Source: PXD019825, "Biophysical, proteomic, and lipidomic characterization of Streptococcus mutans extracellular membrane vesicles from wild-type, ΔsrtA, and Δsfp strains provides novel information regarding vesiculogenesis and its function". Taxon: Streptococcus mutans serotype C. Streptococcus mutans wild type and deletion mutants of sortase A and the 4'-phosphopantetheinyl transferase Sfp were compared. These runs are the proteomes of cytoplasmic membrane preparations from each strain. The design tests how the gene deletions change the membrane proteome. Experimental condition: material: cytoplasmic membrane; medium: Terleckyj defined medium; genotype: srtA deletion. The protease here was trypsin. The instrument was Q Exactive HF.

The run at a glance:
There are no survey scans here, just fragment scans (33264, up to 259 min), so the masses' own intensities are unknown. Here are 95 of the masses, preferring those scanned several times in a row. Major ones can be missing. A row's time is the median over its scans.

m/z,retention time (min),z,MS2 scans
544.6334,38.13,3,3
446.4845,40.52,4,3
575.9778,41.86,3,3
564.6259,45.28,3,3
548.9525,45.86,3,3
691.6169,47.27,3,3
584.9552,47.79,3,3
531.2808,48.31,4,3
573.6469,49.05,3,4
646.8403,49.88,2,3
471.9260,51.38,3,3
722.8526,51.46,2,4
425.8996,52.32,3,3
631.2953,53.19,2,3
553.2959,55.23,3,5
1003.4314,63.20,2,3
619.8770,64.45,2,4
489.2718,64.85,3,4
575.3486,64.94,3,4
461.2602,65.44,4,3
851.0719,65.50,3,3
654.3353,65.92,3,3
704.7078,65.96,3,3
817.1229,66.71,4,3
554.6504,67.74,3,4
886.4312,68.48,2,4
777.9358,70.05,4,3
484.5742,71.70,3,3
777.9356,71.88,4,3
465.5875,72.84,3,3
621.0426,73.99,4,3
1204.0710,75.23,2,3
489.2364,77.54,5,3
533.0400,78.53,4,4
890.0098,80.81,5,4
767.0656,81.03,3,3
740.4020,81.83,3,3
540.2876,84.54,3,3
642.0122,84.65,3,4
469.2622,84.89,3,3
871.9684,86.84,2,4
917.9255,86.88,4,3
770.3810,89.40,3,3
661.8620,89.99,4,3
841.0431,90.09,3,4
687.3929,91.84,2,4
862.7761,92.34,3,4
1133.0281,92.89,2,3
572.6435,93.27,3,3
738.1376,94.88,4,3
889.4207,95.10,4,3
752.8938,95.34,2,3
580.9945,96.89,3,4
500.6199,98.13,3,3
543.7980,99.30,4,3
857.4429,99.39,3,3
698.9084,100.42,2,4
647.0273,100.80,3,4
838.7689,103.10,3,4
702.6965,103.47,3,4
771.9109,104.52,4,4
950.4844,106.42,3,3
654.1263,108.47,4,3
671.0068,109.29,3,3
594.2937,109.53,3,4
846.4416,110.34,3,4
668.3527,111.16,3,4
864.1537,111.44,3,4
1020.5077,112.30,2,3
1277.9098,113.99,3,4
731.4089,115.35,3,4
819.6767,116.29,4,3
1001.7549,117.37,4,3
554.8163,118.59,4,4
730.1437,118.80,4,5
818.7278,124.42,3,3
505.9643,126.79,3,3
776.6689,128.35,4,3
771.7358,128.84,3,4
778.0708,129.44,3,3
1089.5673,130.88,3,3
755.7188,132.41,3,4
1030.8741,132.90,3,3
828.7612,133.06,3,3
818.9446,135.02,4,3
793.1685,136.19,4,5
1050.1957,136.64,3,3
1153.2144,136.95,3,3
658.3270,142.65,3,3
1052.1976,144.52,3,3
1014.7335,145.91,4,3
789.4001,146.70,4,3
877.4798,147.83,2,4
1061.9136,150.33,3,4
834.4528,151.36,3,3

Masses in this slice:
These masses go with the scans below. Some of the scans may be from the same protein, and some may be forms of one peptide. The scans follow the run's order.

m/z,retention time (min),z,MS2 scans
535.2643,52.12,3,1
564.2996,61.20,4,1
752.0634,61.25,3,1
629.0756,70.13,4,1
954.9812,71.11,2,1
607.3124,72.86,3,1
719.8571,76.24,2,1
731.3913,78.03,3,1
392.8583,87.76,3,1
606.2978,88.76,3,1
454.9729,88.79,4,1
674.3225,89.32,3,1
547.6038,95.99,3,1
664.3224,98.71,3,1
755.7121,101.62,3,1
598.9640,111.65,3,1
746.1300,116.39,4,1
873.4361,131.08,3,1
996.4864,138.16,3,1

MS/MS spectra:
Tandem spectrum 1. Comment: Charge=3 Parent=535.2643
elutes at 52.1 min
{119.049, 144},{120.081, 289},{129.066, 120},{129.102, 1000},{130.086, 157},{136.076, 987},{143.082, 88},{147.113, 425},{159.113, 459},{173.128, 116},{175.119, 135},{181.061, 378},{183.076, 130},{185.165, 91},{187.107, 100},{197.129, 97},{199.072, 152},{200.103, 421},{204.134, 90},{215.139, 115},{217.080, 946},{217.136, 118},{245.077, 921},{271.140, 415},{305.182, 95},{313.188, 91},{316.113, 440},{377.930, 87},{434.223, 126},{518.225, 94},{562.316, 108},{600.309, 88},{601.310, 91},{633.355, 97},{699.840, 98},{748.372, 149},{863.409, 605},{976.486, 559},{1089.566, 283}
Interpretation: DEAAQIIDN[Deamidated]AKETGK - 99%
Ion assignments:
{119.049, 144} n/a,{120.081, 289} n/a,{129.066, 120} n/a,{129.102, 1000} y1-H2O,{130.086, 157} y1-NH3,{136.076, 987} n/a,{143.082, 88} AA internal,{147.113, 425} y1,{159.113, 459} n/a,{173.128, 116} n/a,{175.119, 135} n/a,{181.061, 378} n/a,{183.076, 130} n/a,{185.165, 91} n/a,{187.107, 100} y2-NH3,{197.129, 97} n/a,{199.072, 152} n/a,{200.103, 421} AQ internal,{204.134, 90} y2,{215.139, 115} n/a,{217.080, 946} a2,{217.136, 118} n/a,{245.077, 921} b2,{271.140, 415} AAQ internal,{305.182, 95} y3,{313.188, 91} AQI internal,{316.113, 440} b3,{377.930, 87} n/a,{434.223, 126} y4,{518.225, 94} n/a,{562.316, 108} y5,{600.309, 88} y11-H2O^2+,{601.310, 91} n/a,{633.355, 97} y6,{699.840, 98} n/a,{748.372, 149} y7,{863.409, 605} y8,{976.486, 559} y9,{1089.566, 283} y10

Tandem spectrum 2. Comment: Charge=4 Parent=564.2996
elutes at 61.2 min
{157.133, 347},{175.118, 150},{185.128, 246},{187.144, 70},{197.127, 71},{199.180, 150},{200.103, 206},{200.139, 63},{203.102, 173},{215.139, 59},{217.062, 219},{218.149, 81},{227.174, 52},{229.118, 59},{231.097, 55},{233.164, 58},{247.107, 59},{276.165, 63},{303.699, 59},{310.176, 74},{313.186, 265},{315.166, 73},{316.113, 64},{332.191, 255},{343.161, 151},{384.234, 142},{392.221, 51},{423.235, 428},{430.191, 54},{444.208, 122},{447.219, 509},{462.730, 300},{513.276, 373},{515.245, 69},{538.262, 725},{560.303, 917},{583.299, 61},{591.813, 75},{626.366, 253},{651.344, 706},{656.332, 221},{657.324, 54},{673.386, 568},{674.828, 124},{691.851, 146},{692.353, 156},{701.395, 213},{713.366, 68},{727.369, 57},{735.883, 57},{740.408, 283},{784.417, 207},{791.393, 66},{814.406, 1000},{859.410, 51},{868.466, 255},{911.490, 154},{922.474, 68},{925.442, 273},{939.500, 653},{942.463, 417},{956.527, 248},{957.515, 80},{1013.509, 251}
Interpretation: RQVELNQAKDEAAQIIDNAK - 99%
Ion assignments:
{157.133, 347} n/a,{175.118, 150} n/a,{185.128, 246} n/a,{187.144, 70} n/a,{197.127, 71} n/a,{199.180, 150} n/a,{200.103, 206} n/a,{200.139, 63} y2-H2O,{203.102, 173} n/a,{215.139, 59} n/a,{217.062, 219} n/a,{218.149, 81} y2,{227.174, 52} n/a,{229.118, 59} n/a,{231.097, 55} n/a,{233.164, 58} n/a,{247.107, 59} n/a,{276.165, 63} n/a,{303.699, 59} n/a,{310.176, 74} n/a,{313.186, 265} AQI internal,{315.166, 73} y3-NH3,{316.113, 64} DEA internal,{332.191, 255} y3,{343.161, 151} IDN internal,{384.234, 142} b3,{392.221, 51} y7-H2O^2+,{423.235, 428} n/a,{430.191, 54} y4-NH3,{444.208, 122} AKDE internal,{447.219, 509} y4,{462.730, 300} n/a,{513.276, 373} b4,{515.245, 69} n/a,{538.262, 725} n/a,{560.303, 917} y5,{583.299, 61} b10-NH3^2+,{591.813, 75} b10^2+,{626.366, 253} b5,{651.344, 706} n/a,{656.332, 221} b11^2+,{657.324, 54} n/a,{673.386, 568} y6,{674.828, 124} n/a,{691.851, 146} b12^2+,{692.353, 156} b12^2+ iso1,{701.395, 213} n/a,{713.366, 68} n/a,{727.369, 57} b13^2+,{735.883, 57} n/a,{740.408, 283} b6,{784.417, 207} y7-NH3,{791.393, 66} b14^2+,{814.406, 1000} n/a,{859.410, 51} n/a,{868.466, 255} b7,{911.490, 154} n/a,{922.474, 68} b8-NH3,{925.442, 273} n/a,{939.500, 653} b8,{942.463, 417} n/a,{956.527, 248} n/a,{957.515, 80} n/a,{1013.509, 251} n/a

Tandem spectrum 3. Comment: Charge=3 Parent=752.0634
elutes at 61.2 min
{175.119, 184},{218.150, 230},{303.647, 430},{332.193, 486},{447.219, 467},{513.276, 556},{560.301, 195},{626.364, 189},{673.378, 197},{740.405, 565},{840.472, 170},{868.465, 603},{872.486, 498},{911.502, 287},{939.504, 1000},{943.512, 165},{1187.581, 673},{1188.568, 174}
Same neutral mass as scan 2, at another charge and at about the same time. Recurring here: that scan's b6, b7, b8, y2, y3, y4, y5 and y6.
Interpretation: RQVELNQAKDEAAQIIDNAK - 99%
Ion assignments:
{175.119, 184} n/a,{218.150, 230} y2,{303.647, 430} n/a,{332.193, 486} y3,{447.219, 467} y4,{513.276, 556} b4,{560.301, 195} y5,{626.364, 189} b5,{673.378, 197} y6,{740.405, 565} b6,{840.472, 170} a7,{868.465, 603} b7,{872.486, 498} y8,{911.502, 287} a8,{939.504, 1000} b8,{943.512, 165} y9,{1187.581, 673} y11,{1188.568, 174} n/a

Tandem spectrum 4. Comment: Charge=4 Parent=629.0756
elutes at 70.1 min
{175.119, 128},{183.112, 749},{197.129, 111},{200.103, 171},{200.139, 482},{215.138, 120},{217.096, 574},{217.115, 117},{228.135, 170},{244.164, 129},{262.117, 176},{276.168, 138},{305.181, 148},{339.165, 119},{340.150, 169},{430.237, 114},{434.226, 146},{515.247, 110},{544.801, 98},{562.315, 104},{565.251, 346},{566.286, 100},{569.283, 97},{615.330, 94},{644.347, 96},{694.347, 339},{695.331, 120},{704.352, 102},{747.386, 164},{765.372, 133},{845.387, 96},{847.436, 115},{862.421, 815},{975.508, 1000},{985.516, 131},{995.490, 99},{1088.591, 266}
Against scan 1, the neutral mass is about 909.50 Da heavier. Recurring here: that scan's y3, y4 and y5.
Interpretation: QVELNQAKDEAAQIIDNAKETGK - 90%
Ion assignments:
{175.119, 128} n/a,{183.112, 749} n/a,{197.129, 111} n/a,{200.103, 171} QA internal,{200.139, 482} a2,{215.138, 120} n/a,{217.096, 574} n/a,{217.115, 117} n/a,{228.135, 170} b2,{244.164, 129} n/a,{262.117, 176} n/a,{276.168, 138} n/a,{305.181, 148} y3,{339.165, 119} b3-H2O,{340.150, 169} b3-NH3,{430.237, 114} n/a,{434.226, 146} y4,{515.247, 110} n/a,{544.801, 98} y10^2+,{562.315, 104} y5,{565.251, 346} n/a,{566.286, 100} b5-H2O,{569.283, 97} b10-H2O^2+,{615.330, 94} n/a,{644.347, 96} y12^2+,{694.347, 339} b6-H2O,{695.331, 120} b6-NH3,{704.352, 102} b13-H2O^2+,{747.386, 164} y7,{765.372, 133} n/a,{845.387, 96} y8-NH3,{847.436, 115} n/a,{862.421, 815} y8,{975.508, 1000} y9,{985.516, 131} n/a,{995.490, 99} n/a,{1088.591, 266} y10

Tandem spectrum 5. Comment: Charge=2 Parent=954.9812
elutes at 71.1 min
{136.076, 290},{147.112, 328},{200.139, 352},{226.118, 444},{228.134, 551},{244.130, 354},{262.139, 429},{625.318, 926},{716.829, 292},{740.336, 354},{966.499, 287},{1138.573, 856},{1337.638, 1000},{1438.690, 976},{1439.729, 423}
Interpretation: NLDKTAQGDLIDSYLDK - 99%
Ion assignments:
{136.076, 290} Y immonium,{147.112, 328} y1,{200.139, 352} a2,{226.118, 444} n/a,{228.134, 551} b2,{244.130, 354} y2-H2O,{262.139, 429} y2,{625.318, 926} y5,{716.829, 292} n/a,{740.336, 354} y6,{966.499, 287} y8,{1138.573, 856} y10,{1337.638, 1000} y12,{1438.690, 976} y13,{1439.729, 423} n/a

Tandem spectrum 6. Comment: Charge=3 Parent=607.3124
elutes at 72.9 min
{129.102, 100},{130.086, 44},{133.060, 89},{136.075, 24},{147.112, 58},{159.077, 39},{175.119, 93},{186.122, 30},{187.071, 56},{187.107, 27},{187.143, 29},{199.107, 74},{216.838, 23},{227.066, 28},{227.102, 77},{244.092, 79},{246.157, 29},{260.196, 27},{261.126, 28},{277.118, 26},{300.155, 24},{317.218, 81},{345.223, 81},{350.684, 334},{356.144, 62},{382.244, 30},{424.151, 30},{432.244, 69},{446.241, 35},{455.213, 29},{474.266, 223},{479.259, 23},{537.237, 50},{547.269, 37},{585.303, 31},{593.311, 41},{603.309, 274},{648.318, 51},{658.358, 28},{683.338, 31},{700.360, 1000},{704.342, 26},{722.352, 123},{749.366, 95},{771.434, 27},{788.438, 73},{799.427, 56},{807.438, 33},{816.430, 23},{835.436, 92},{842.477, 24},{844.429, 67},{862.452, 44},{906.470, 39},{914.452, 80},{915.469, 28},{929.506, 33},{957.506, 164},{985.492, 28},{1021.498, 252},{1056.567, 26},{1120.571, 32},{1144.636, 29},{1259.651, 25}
Interpretation: GKIM[Oxidation]FEIADVPEEVAR - 99%
Ion assignments:
{129.102, 100} n/a,{130.086, 44} n/a,{133.060, 89} n/a,{136.075, 24} n/a,{147.112, 58} n/a,{159.077, 39} AD-CO internal,{175.119, 93} y1,{186.122, 30} b2,{187.071, 56} AD internal,{187.107, 27} n/a,{187.143, 29} n/a,{199.107, 74} PE-CO internal,{216.838, 23} n/a,{227.066, 28} n/a,{227.102, 77} PE internal,{244.092, 79} n/a,{246.157, 29} y2,{260.196, 27} n/a,{261.126, 28} IM[Oxidation] internal,{277.118, 26} FE internal,{300.155, 24} IAD internal,{317.218, 81} n/a,{345.223, 81} y3,{350.684, 334} y6^2+,{356.144, 62} PEE internal,{382.244, 30} b4-CH4SO,{424.151, 30} M[Oxidation]FE internal,{432.244, 69} n/a,{446.241, 35} b4,{455.213, 29} VPEE internal,{474.266, 223} y4,{479.259, 23} n/a,{537.237, 50} IM[Oxidation]FE internal,{547.269, 37} n/a,{585.303, 31} y5-H2O,{593.311, 41} b5,{603.309, 274} y5,{648.318, 51} n/a,{658.358, 28} b6-CH4SO,{683.338, 31} y6-NH3,{700.360, 1000} y6,{704.342, 26} b6-H2O,{722.352, 123} b6,{749.366, 95} n/a,{771.434, 27} b7-CH4SO,{788.438, 73} n/a,{799.427, 56} y7,{807.438, 33} a7,{816.430, 23} n/a,{835.436, 92} b7,{842.477, 24} b8-CH4SO,{844.429, 67} n/a,{862.452, 44} n/a,{906.470, 39} b8,{914.452, 80} y8,{915.469, 28} n/a,{929.506, 33} n/a,{957.506, 164} b9-CH4SO,{985.492, 28} y9,{1021.498, 252} b9,{1056.567, 26} b10-CH4SO,{1120.571, 32} b10,{1144.636, 29} n/a,{1259.651, 25} n/a

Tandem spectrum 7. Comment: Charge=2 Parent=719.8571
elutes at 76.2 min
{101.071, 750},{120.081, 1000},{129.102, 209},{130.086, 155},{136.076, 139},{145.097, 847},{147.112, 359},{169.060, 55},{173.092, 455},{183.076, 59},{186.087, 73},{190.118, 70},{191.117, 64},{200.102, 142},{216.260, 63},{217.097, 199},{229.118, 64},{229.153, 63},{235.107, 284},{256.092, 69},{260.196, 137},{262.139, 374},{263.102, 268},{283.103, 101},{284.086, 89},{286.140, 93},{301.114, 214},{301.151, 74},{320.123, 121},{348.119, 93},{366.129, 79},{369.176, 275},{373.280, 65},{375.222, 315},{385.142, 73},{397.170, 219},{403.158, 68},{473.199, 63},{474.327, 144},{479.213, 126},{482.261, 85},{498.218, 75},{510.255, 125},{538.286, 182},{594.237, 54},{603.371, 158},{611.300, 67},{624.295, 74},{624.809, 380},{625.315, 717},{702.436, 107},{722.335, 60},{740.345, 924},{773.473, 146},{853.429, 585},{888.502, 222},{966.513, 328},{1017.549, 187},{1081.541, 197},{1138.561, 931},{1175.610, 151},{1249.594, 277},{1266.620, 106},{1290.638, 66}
Relative to scan 5, this peptide measures about 470.25 Da lighter. Shared peaks include that scan's y1, y2, y5, y6, y8 and y10.
Interpretation: TAQGDLIDSYLDK - 99%
Ion assignments:
{101.071, 750} Q immonium,{120.081, 1000} n/a,{129.102, 209} y1-H2O,{130.086, 155} y1-NH3,{136.076, 139} Y immonium,{145.097, 847} a2,{147.112, 359} y1,{169.060, 55} n/a,{173.092, 455} b2,{183.076, 59} n/a,{186.087, 73} QG internal,{190.118, 70} n/a,{191.117, 64} n/a,{200.102, 142} AQ internal,{216.260, 63} n/a,{217.097, 199} n/a,{229.118, 64} DL internal,{229.153, 63} n/a,{235.107, 284} n/a,{256.092, 69} n/a,{260.196, 137} n/a,{262.139, 374} y2,{263.102, 268} n/a,{283.103, 101} n/a,{284.086, 89} n/a,{286.140, 93} GDL internal,{301.114, 214} QGD internal,{301.151, 74} b3,{320.123, 121} n/a,{348.119, 93} DSY-H2O internal,{366.129, 79} DSY internal,{369.176, 275} n/a,{373.280, 65} n/a,{375.222, 315} y3,{385.142, 73} n/a,{397.170, 219} n/a,{403.158, 68} n/a,{473.199, 63} b5,{474.327, 144} n/a,{479.213, 126} IDSY internal,{482.261, 85} n/a,{498.218, 75} n/a,{510.255, 125} n/a,{538.286, 182} y4,{594.237, 54} n/a,{603.371, 158} n/a,{611.300, 67} n/a,{624.295, 74} n/a,{624.809, 380} y11-H2O^2+,{625.315, 717} y5,{702.436, 107} n/a,{722.335, 60} y6-H2O,{740.345, 924} y6,{773.473, 146} n/a,{853.429, 585} y7,{888.502, 222} n/a,{966.513, 328} y8,{1017.549, 187} n/a,{1081.541, 197} y9,{1138.561, 931} y10,{1175.610, 151} n/a,{1249.594, 277} y11-NH3,{1266.620, 106} y11,{1290.638, 66} n/a
Probably co-isolated: FDGTEDAVETIIK [z=2] - 260.196 [y2] | 263.102 [b2] | 320.123 [b3] | 373.280 [y3] | 474.327 [y4] | 603.371 [y5] | 702.436 [y6] | 773.473 [y7] | 888.502 [y8] | 1017.549 [y9] | 1175.610 [y11] | 1290.638 [y12]

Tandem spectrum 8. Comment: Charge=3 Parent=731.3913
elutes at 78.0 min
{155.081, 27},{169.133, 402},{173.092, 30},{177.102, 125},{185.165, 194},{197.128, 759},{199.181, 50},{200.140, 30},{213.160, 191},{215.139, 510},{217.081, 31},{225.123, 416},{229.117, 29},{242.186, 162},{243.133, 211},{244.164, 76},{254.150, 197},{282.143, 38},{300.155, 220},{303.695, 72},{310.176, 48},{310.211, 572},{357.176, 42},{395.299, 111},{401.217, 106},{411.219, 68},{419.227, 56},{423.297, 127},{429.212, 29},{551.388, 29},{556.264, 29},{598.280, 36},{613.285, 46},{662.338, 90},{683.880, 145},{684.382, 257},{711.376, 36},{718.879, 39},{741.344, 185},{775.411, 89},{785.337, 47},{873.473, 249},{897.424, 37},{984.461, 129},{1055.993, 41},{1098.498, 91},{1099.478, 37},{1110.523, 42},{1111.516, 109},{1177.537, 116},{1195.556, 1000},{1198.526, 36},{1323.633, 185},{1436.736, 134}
Interpretation: ELGFPVIIKPNSGVGASDTYK - 99%
Ion assignments:
{155.081, 27} n/a,{169.133, 402} PV-CO internal,{173.092, 30} n/a,{177.102, 125} n/a,{185.165, 194} VI-CO internal,{197.128, 759} PV internal,{199.181, 50} n/a,{200.140, 30} n/a,{213.160, 191} VI internal,{215.139, 510} a2,{217.081, 31} DT internal,{225.123, 416} b2-H2O,{229.117, 29} n/a,{242.186, 162} IK internal,{243.133, 211} b2,{244.164, 76} n/a,{254.150, 197} n/a,{282.143, 38} b3-H2O,{300.155, 220} b3,{303.695, 72} n/a,{310.176, 48} y2,{310.211, 572} PVI internal,{357.176, 42} n/a,{395.299, 111} n/a,{401.217, 106} GFPV internal,{411.219, 68} y3,{419.227, 56} n/a,{423.297, 127} PVII internal,{429.212, 29} b4-H2O,{551.388, 29} PVIIK internal,{556.264, 29} n/a,{598.280, 36} y12^2+,{613.285, 46} y5,{662.338, 90} y13^2+,{683.880, 145} n/a,{684.382, 257} n/a,{711.376, 36} n/a,{718.879, 39} y14^2+,{741.344, 185} y7,{775.411, 89} y15^2+,{785.337, 47} n/a,{873.473, 249} y17^2+,{897.424, 37} y9,{984.461, 129} y10,{1055.993, 41} n/a,{1098.498, 91} y11,{1099.478, 37} n/a,{1110.523, 42} n/a,{1111.516, 109} n/a,{1177.537, 116} y12-H2O,{1195.556, 1000} y12,{1198.526, 36} n/a,{1323.633, 185} y13,{1436.736, 134} y14

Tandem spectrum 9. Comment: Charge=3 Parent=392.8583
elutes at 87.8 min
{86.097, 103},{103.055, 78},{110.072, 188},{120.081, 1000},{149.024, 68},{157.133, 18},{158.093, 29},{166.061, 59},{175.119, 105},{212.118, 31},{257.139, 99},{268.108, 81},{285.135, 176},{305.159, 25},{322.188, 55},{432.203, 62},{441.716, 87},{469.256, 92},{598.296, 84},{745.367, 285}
Interpretation: FFHFEFFR - 99%
Ion assignments:
{86.097, 103} n/a,{103.055, 78} n/a,{110.072, 188} H immonium,{120.081, 1000} F immonium,{149.024, 68} n/a,{157.133, 18} n/a,{158.093, 29} y1-NH3,{166.061, 59} n/a,{175.119, 105} y1,{212.118, 31} n/a,{257.139, 99} FH-CO internal,{268.108, 81} n/a,{285.135, 176} FH internal,{305.159, 25} y2-NH3,{322.188, 55} y2,{432.203, 62} b3,{441.716, 87} y6^2+,{469.256, 92} y3,{598.296, 84} y4,{745.367, 285} y5

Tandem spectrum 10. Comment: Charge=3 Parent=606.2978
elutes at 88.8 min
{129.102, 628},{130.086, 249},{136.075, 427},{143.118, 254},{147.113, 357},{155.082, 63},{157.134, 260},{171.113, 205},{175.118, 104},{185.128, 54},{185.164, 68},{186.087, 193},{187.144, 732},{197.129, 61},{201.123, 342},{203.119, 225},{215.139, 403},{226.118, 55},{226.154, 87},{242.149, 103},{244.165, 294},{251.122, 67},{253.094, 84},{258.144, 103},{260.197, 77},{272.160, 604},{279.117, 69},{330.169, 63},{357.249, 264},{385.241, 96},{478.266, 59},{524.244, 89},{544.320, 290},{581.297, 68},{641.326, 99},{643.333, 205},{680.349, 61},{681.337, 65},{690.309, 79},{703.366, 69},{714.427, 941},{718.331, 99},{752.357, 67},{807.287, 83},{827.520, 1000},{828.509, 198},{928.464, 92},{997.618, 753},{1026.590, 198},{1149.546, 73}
Interpretation: DLHDTLGHTFAMMSLK - 90%
Ion assignments:
{129.102, 628} y1-H2O,{130.086, 249} y1-NH3,{136.075, 427} n/a,{143.118, 254} n/a,{147.113, 357} y1,{155.082, 63} n/a,{157.134, 260} n/a,{171.113, 205} n/a,{175.118, 104} n/a,{185.128, 54} n/a,{185.164, 68} n/a,{186.087, 193} n/a,{187.144, 732} n/a,{197.129, 61} n/a,{201.123, 342} a2,{203.119, 225} n/a,{215.139, 403} n/a,{226.118, 55} n/a,{226.154, 87} n/a,{242.149, 103} n/a,{244.165, 294} n/a,{251.122, 67} n/a,{253.094, 84} n/a,{258.144, 103} n/a,{260.197, 77} y2,{272.160, 604} n/a,{279.117, 69} n/a,{330.169, 63} n/a,{357.249, 264} n/a,{385.241, 96} n/a,{478.266, 59} y4,{524.244, 89} n/a,{544.320, 290} n/a,{581.297, 68} n/a,{641.326, 99} n/a,{643.333, 205} n/a,{680.349, 61} y6,{681.337, 65} n/a,{690.309, 79} n/a,{703.366, 69} n/a,{714.427, 941} n/a,{718.331, 99} n/a,{752.357, 67} b7,{807.287, 83} n/a,{827.520, 1000} n/a,{828.509, 198} n/a,{928.464, 92} y8,{997.618, 753} n/a,{1026.590, 198} n/a,{1149.546, 73} n/a

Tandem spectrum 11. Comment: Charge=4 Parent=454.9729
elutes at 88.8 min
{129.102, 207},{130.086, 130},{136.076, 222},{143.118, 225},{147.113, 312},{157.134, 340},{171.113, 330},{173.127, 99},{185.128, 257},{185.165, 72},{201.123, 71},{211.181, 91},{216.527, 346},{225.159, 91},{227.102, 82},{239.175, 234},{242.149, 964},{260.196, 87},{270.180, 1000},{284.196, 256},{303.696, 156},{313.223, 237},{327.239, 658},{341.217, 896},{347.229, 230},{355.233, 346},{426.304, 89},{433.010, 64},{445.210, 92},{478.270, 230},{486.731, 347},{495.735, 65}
Same neutral mass as scan 10, at another charge and at about the same time. The peaks in common include scan 10's y1, y2 and y4.
Interpretation: DLHDTLGHTFAMMSLK - 90%
Ion assignments:
{129.102, 207} y1-H2O,{130.086, 130} y1-NH3,{136.076, 222} n/a,{143.118, 225} n/a,{147.113, 312} y1,{157.134, 340} n/a,{171.113, 330} n/a,{173.127, 99} n/a,{185.128, 257} n/a,{185.165, 72} n/a,{201.123, 71} a2,{211.181, 91} n/a,{216.527, 346} n/a,{225.159, 91} n/a,{227.102, 82} n/a,{239.175, 234} n/a,{242.149, 964} n/a,{260.196, 87} y2,{270.180, 1000} n/a,{284.196, 256} n/a,{303.696, 156} n/a,{313.223, 237} n/a,{327.239, 658} n/a,{341.217, 896} n/a,{347.229, 230} y3,{355.233, 346} n/a,{426.304, 89} n/a,{433.010, 64} n/a,{445.210, 92} b8^2+,{478.270, 230} y4,{486.731, 347} b9-H2O^2+,{495.735, 65} b9^2+

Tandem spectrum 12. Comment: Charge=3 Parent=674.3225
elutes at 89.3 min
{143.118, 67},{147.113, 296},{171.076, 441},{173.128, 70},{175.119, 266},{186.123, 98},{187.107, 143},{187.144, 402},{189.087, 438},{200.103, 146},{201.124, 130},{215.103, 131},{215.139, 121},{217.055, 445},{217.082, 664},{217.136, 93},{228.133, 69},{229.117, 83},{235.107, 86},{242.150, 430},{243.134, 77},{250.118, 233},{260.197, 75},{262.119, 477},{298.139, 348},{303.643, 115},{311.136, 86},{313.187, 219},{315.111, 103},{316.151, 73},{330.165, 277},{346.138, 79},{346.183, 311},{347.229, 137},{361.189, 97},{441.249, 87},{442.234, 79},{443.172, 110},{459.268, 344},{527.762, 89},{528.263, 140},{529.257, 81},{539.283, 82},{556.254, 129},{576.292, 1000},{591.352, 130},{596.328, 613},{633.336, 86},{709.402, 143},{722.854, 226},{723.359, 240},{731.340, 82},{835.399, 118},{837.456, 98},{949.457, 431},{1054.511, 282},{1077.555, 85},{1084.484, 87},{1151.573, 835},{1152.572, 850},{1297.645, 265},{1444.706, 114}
Interpretation: TDFNVFGYKNEDMLSIK - 90%
Ion assignments:
{143.118, 67} n/a,{147.113, 296} y1,{171.076, 441} n/a,{173.128, 70} n/a,{175.119, 266} n/a,{186.123, 98} n/a,{187.107, 143} n/a,{187.144, 402} n/a,{189.087, 438} a2,{200.103, 146} n/a,{201.124, 130} n/a,{215.103, 131} n/a,{215.139, 121} n/a,{217.055, 445} n/a,{217.082, 664} b2,{217.136, 93} n/a,{228.133, 69} n/a,{229.117, 83} n/a,{235.107, 86} n/a,{242.150, 430} n/a,{243.134, 77} n/a,{250.118, 233} n/a,{260.197, 75} y2,{262.119, 477} n/a,{298.139, 348} n/a,{303.643, 115} n/a,{311.136, 86} n/a,{313.187, 219} n/a,{315.111, 103} n/a,{316.151, 73} n/a,{330.165, 277} n/a,{346.138, 79} b3-H2O,{346.183, 311} n/a,{347.229, 137} y3,{361.189, 97} FNV internal,{441.249, 87} n/a,{442.234, 79} n/a,{443.172, 110} n/a,{459.268, 344} n/a,{527.762, 89} n/a,{528.263, 140} n/a,{529.257, 81} n/a,{539.283, 82} y9^2+,{556.254, 129} n/a,{576.292, 1000} n/a,{591.352, 130} y5,{596.328, 613} n/a,{633.336, 86} n/a,{709.402, 143} n/a,{722.854, 226} y12^2+,{723.359, 240} y12^2+ iso1,{731.340, 82} n/a,{835.399, 118} n/a,{837.456, 98} n/a,{949.457, 431} y8,{1054.511, 282} n/a,{1077.555, 85} y9,{1084.484, 87} n/a,{1151.573, 835} n/a,{1152.572, 850} n/a,{1297.645, 265} y11,{1444.706, 114} y12

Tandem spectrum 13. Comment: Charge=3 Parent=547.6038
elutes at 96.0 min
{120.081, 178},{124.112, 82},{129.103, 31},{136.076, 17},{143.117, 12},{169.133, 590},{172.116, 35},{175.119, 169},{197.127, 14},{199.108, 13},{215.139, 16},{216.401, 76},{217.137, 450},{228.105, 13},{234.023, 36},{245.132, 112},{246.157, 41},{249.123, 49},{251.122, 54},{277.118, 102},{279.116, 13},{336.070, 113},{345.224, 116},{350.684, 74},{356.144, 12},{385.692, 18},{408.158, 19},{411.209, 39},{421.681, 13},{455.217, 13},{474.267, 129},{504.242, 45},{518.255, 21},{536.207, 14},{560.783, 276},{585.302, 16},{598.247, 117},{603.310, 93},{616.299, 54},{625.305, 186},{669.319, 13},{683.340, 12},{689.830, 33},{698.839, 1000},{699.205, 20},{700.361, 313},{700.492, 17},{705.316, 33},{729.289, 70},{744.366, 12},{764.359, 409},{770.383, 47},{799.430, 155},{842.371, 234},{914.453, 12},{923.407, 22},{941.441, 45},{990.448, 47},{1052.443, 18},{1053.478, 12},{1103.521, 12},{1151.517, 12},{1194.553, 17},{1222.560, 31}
Relative to scan 6, this peptide measures about 179.13 Da lighter. Shared peaks include scan 6's y1, y2, y3, y4, y5, y6, y6^2+ and y7. Shifted by that mass: scan 6's b9 to 842.371 (b7 here), b10 to 941.441 (b8 here).
Interpretation: IMFEIADVPEEVAR with a sodium ion in place of a proton (+21.982 Da); the site is not settled - 90%
Ion assignments:
{120.081, 178} F immonium,{124.112, 82} n/a,{129.103, 31} n/a,{136.076, 17} n/a,{143.117, 12} n/a,{169.133, 590} VP-CO internal,{172.116, 35} n/a,{175.119, 169} y1,{197.127, 14} VP internal,{199.108, 13} n/a,{215.139, 16} n/a,{216.401, 76} n/a,{217.137, 450} a2,{228.105, 13} n/a,{234.023, 36} n/a,{245.132, 112} b2,{246.157, 41} y2,{249.123, 49} FE-CO internal,{251.122, 54} MF-CO internal,{277.118, 102} FE internal,{279.116, 13} MF internal,{336.070, 113} n/a,{345.224, 116} y3,{350.684, 74} y6^2+,{356.144, 12} PEE internal,{385.692, 18} n/a,{408.158, 19} MFE internal,{411.209, 39} n/a,{421.681, 13} n/a,{455.217, 13} n/a,{474.267, 129} y4,{504.242, 45} y9^2+,{518.255, 21} n/a,{536.207, 14} n/a,{560.783, 276} y10^2+,{585.302, 16} y5-H2O,{598.247, 117} n/a,{603.310, 93} y5,{616.299, 54} y11-H2O^2+,{625.305, 186} y11^2+,{669.319, 13} n/a,{683.340, 12} y6-NH3,{689.830, 33} y12-H2O^2+,{698.839, 1000} y12^2+,{699.205, 20} n/a,{700.361, 313} y6,{700.492, 17} n/a,{705.316, 33} n/a,{729.289, 70} n/a,{744.366, 12} n/a,{764.359, 409} y13^2+,{770.383, 47} n/a,{799.430, 155} y7,{842.371, 234} b7,{914.453, 12} n/a,{923.407, 22} n/a,{941.441, 45} b8,{990.448, 47} y9-NH3,{1052.443, 18} n/a,{1053.478, 12} n/a,{1103.521, 12} n/a,{1151.517, 12} n/a,{1194.553, 17} n/a,{1222.560, 31} n/a

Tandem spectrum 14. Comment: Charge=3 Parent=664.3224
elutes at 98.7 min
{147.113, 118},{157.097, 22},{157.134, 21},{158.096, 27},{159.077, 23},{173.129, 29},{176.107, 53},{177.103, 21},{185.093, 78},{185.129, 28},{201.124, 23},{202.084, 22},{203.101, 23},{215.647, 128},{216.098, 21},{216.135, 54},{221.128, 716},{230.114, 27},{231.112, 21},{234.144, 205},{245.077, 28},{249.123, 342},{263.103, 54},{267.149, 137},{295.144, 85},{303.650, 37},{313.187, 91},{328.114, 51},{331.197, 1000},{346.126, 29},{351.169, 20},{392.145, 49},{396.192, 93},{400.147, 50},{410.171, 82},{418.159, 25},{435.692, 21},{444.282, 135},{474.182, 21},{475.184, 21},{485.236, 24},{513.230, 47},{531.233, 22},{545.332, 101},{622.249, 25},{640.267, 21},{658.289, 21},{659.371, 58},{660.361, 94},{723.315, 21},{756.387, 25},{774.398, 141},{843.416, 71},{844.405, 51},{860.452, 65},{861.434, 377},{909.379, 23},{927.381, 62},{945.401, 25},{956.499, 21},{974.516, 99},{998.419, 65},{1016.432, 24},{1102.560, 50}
Interpretation: no reliable match

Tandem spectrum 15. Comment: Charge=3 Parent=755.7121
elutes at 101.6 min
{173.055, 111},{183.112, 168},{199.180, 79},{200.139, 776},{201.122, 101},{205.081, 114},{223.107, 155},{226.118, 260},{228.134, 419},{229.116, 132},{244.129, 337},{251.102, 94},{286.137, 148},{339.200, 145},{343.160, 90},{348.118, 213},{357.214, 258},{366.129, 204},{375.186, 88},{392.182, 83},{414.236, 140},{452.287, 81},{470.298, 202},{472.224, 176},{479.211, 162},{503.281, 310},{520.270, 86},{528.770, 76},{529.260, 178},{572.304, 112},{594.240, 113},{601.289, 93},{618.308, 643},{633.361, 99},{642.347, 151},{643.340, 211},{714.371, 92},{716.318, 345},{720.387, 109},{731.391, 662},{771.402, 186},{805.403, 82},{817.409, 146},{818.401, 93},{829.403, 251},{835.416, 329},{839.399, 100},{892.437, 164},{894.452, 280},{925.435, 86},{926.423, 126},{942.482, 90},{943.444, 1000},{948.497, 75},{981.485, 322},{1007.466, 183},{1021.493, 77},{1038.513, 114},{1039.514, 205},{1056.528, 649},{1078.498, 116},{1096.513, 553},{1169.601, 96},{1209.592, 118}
Against scan 5, this peptide measures about 356.17 Da heavier. Shared peaks include scan 5's b2. Shifted by that mass: scan 5's y1 to 503.281 (y5 here), y2 to 618.308 (y6 here), y5 to 981.485 (y9 here), y6 to 1096.513 (y10 here).
Interpretation: NLDKTAQGDLIDSYLDKLGDA - 99%
Ion assignments:
{173.055, 111} GD internal,{183.112, 168} n/a,{199.180, 79} n/a,{200.139, 776} a2,{201.122, 101} LD-CO internal,{205.081, 114} y2,{223.107, 155} SY-CO internal,{226.118, 260} n/a,{228.134, 419} b2,{229.116, 132} LD internal,{244.129, 337} DK internal,{251.102, 94} SY internal,{286.137, 148} GDL internal,{339.200, 145} n/a,{343.160, 90} b3,{348.118, 213} DSY-H2O internal,{357.214, 258} LDK internal,{366.129, 204} DSY internal,{375.186, 88} y4,{392.182, 83} YLD internal,{414.236, 140} DKLG internal,{452.287, 81} n/a,{470.298, 202} LDKL internal,{472.224, 176} b9^2+,{479.211, 162} IDSY internal,{503.281, 310} y5,{520.270, 86} n/a,{528.770, 76} b10^2+,{529.260, 178} n/a,{572.304, 112} b5,{594.240, 113} n/a,{601.289, 93} n/a,{618.308, 643} y6,{633.361, 99} n/a,{642.347, 151} n/a,{643.340, 211} b6,{714.371, 92} y7-NH3,{716.318, 345} n/a,{720.387, 109} n/a,{731.391, 662} y7,{771.402, 186} b7,{805.403, 82} n/a,{817.409, 146} n/a,{818.401, 93} n/a,{829.403, 251} n/a,{835.416, 329} n/a,{839.399, 100} n/a,{892.437, 164} n/a,{894.452, 280} y8,{925.435, 86} b9-H2O,{926.423, 126} b9-NH3,{942.482, 90} n/a,{943.444, 1000} b9,{948.497, 75} n/a,{981.485, 322} y9,{1007.466, 183} n/a,{1021.493, 77} n/a,{1038.513, 114} b10-H2O,{1039.514, 205} n/a,{1056.528, 649} b10,{1078.498, 116} y10-H2O,{1096.513, 553} y10,{1169.601, 96} b11,{1209.592, 118} y11

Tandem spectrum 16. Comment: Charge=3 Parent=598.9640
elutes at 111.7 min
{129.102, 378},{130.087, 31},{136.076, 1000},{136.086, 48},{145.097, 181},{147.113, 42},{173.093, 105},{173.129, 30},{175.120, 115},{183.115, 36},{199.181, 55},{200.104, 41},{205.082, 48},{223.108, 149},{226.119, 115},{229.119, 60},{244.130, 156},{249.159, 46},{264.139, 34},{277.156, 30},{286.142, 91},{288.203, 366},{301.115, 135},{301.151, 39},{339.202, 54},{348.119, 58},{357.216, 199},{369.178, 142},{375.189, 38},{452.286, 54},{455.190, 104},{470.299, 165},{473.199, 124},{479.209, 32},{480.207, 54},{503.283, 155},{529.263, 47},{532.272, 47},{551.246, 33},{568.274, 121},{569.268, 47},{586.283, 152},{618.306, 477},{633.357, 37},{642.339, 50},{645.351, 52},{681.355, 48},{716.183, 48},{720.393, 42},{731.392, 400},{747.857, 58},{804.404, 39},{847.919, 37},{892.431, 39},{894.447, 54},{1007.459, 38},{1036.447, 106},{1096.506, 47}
Compared with scan 7, the neutral mass is about 356.17 Da heavier. Shared peaks include scan 7's b2, b3 and b5. Moved by the same mass: scan 7's y1 to 503.283 (y5 here), y2 to 618.306 (y6 here), y3 to 731.392 (y7 here), y4 to 894.447 (y8 here), y6 to 1096.506 (y10 here).
Interpretation: TAQGDLIDSYLDKLGDA - 99%
Ion assignments:
{129.102, 378} n/a,{130.087, 31} n/a,{136.076, 1000} Y immonium,{136.086, 48} n/a,{145.097, 181} a2,{147.113, 42} n/a,{173.093, 105} b2,{173.129, 30} n/a,{175.120, 115} n/a,{183.115, 36} n/a,{199.181, 55} n/a,{200.104, 41} AQ internal,{205.082, 48} y2,{223.108, 149} n/a,{226.119, 115} n/a,{229.119, 60} DL internal,{244.130, 156} DK internal,{249.159, 46} YL-CO internal,{264.139, 34} n/a,{277.156, 30} YL internal,{286.142, 91} GDL internal,{288.203, 366} n/a,{301.115, 135} QGD internal,{301.151, 39} b3,{339.202, 54} n/a,{348.119, 58} n/a,{357.216, 199} LDK internal,{369.178, 142} n/a,{375.189, 38} y4,{452.286, 54} n/a,{455.190, 104} b5-H2O,{470.299, 165} LDKL internal,{473.199, 124} b5,{479.209, 32} n/a,{480.207, 54} n/a,{503.283, 155} y5,{529.263, 47} n/a,{532.272, 47} n/a,{551.246, 33} n/a,{568.274, 121} b6-H2O,{569.268, 47} b6-NH3,{586.283, 152} b6,{618.306, 477} y6,{633.357, 37} n/a,{642.339, 50} n/a,{645.351, 52} n/a,{681.355, 48} b7-H2O,{716.183, 48} n/a,{720.393, 42} n/a,{731.392, 400} y7,{747.857, 58} y14^2+,{804.404, 39} n/a,{847.919, 37} n/a,{892.431, 39} n/a,{894.447, 54} y8,{1007.459, 38} n/a,{1036.447, 106} n/a,{1096.506, 47} y10

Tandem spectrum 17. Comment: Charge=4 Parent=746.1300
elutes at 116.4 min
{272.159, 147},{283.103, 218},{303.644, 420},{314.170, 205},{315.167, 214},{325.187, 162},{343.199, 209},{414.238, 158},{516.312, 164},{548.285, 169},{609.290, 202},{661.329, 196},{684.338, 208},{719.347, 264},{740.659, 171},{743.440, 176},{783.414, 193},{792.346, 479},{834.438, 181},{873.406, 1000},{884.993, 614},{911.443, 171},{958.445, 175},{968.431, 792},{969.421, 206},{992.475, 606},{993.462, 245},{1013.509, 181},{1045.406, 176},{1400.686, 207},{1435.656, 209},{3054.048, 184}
Interpretation: SALAAIADGSVDMIVGTHALIQEGVDYHK - 60% / another sequence or form - 40%
Ion assignments:
{272.159, 147} b3,{283.103, 218} n/a,{303.644, 420} n/a,{314.170, 205} n/a,{315.167, 214} n/a,{325.187, 162} b4-H2O,{343.199, 209} b4,{414.238, 158} b5,{516.312, 164} n/a,{548.285, 169} n/a,{609.290, 202} n/a,{661.329, 196} y5,{684.338, 208} n/a,{719.347, 264} n/a,{740.659, 171} n/a,{743.440, 176} n/a,{783.414, 193} n/a,{792.346, 479} n/a,{834.438, 181} n/a,{873.406, 1000} n/a,{884.993, 614} n/a,{911.443, 171} n/a,{958.445, 175} y8-NH3,{968.431, 792} n/a,{969.421, 206} n/a,{992.475, 606} n/a,{993.462, 245} n/a,{1013.509, 181} y18^2+,{1045.406, 176} n/a,{1400.686, 207} n/a,{1435.656, 209} n/a,{3054.048, 184} n/a

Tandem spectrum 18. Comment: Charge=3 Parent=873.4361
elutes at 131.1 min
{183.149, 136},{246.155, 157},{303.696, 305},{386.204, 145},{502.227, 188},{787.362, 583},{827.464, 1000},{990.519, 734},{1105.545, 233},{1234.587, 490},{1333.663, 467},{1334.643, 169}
Interpretation: QSGIPEFQVADIVEDYPILEEAR - 90%
Ion assignments:
{183.149, 136} n/a,{246.155, 157} y2,{303.696, 305} n/a,{386.204, 145} b4,{502.227, 188} PEFQ internal,{787.362, 583} n/a,{827.464, 1000} y7,{990.519, 734} y8,{1105.545, 233} y9,{1234.587, 490} y10,{1333.663, 467} y11,{1334.643, 169} n/a

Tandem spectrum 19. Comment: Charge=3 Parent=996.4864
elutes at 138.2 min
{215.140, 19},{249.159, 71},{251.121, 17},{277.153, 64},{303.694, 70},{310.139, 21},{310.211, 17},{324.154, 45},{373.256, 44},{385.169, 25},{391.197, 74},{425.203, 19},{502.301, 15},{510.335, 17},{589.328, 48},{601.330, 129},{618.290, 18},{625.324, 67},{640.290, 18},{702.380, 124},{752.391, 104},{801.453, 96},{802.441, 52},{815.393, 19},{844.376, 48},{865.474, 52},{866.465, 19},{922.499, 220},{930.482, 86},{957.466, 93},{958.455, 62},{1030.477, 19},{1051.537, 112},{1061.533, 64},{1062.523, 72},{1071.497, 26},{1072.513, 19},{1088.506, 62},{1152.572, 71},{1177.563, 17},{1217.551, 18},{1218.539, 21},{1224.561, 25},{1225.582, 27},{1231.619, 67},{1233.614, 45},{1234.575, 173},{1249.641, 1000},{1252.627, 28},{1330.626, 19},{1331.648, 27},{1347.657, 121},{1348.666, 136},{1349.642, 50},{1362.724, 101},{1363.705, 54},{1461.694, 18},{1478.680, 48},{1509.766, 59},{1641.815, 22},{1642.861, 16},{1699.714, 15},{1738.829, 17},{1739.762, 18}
Interpretation: none found

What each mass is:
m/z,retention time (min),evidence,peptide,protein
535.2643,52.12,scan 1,DEAAQIIDN[Deamidated]AKETGK,atpF
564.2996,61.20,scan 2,RQVELNQAKDEAAQIIDNAK,atpF
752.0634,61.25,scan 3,RQVELNQAKDEAAQIIDNAK,atpF
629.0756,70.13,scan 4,QVELNQAKDEAAQIIDNAKETGK,atpF
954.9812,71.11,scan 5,NLDKTAQGDLIDSYLDK,atpF
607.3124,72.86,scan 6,GKIM[Oxidation]FEIADVPEEVAR,rplP
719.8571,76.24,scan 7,TAQGDLIDSYLDK,atpF
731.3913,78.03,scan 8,ELGFPVIIKPNSGVGASDTYK,ATP-grasp domain-containing protein (A0AAX1K3A0)
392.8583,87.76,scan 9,FFHFEFFR,ATP-grasp domain-containing protein (A0AAX1K3A0)
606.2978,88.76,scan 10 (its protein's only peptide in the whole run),DLHDTLGHTFAMMSLK,histidine kinase (A0AAX1K2V2) (rests on one peptide)
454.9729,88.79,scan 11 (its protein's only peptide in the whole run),DLHDTLGHTFAMMSLK,histidine kinase (A0AAX1K2V2) (rests on one peptide)
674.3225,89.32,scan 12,TDFNVFGYKNEDMLSIK,ATP-grasp domain-containing protein (A0AAX1K3A0)
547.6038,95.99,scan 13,"IMFEIADVPEEVAR, carrying a sodium ion in place of a proton (+21.982 Da) at an undetermined site",rplP
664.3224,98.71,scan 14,unknown,-
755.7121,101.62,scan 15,NLDKTAQGDLIDSYLDKLGDA,atpF
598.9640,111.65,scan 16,TAQGDLIDSYLDKLGDA,atpF
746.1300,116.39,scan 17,SALAAIADGSVDMIVGTHALIQEGVDYHK (uncertain),"recG, if the peptide is right"
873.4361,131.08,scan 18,QSGIPEFQVADIVEDYPILEEAR,recG
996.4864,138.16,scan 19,unknown,-

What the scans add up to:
- Scans 1, 2, 3, 4, 5, 7, 15 and 16: 7 peptides of ATP synthase subunit b (atpF, P95785). These scans cover residues 67-90 and 145-165 of its 165 residues.
- Scans 6 and 13: 2 peptides of Large ribosomal subunit protein uL16 (rplP, Q8DS20). These scans cover residues 100-115 of its 137 residues.
- Scans 8, 9 and 12: 3 peptides of ATP-grasp domain-containing protein (IGS65_001745, A0AAX1K3A0). These scans cover residues 99-115, 149-169 and 263-270 of its 392 residues.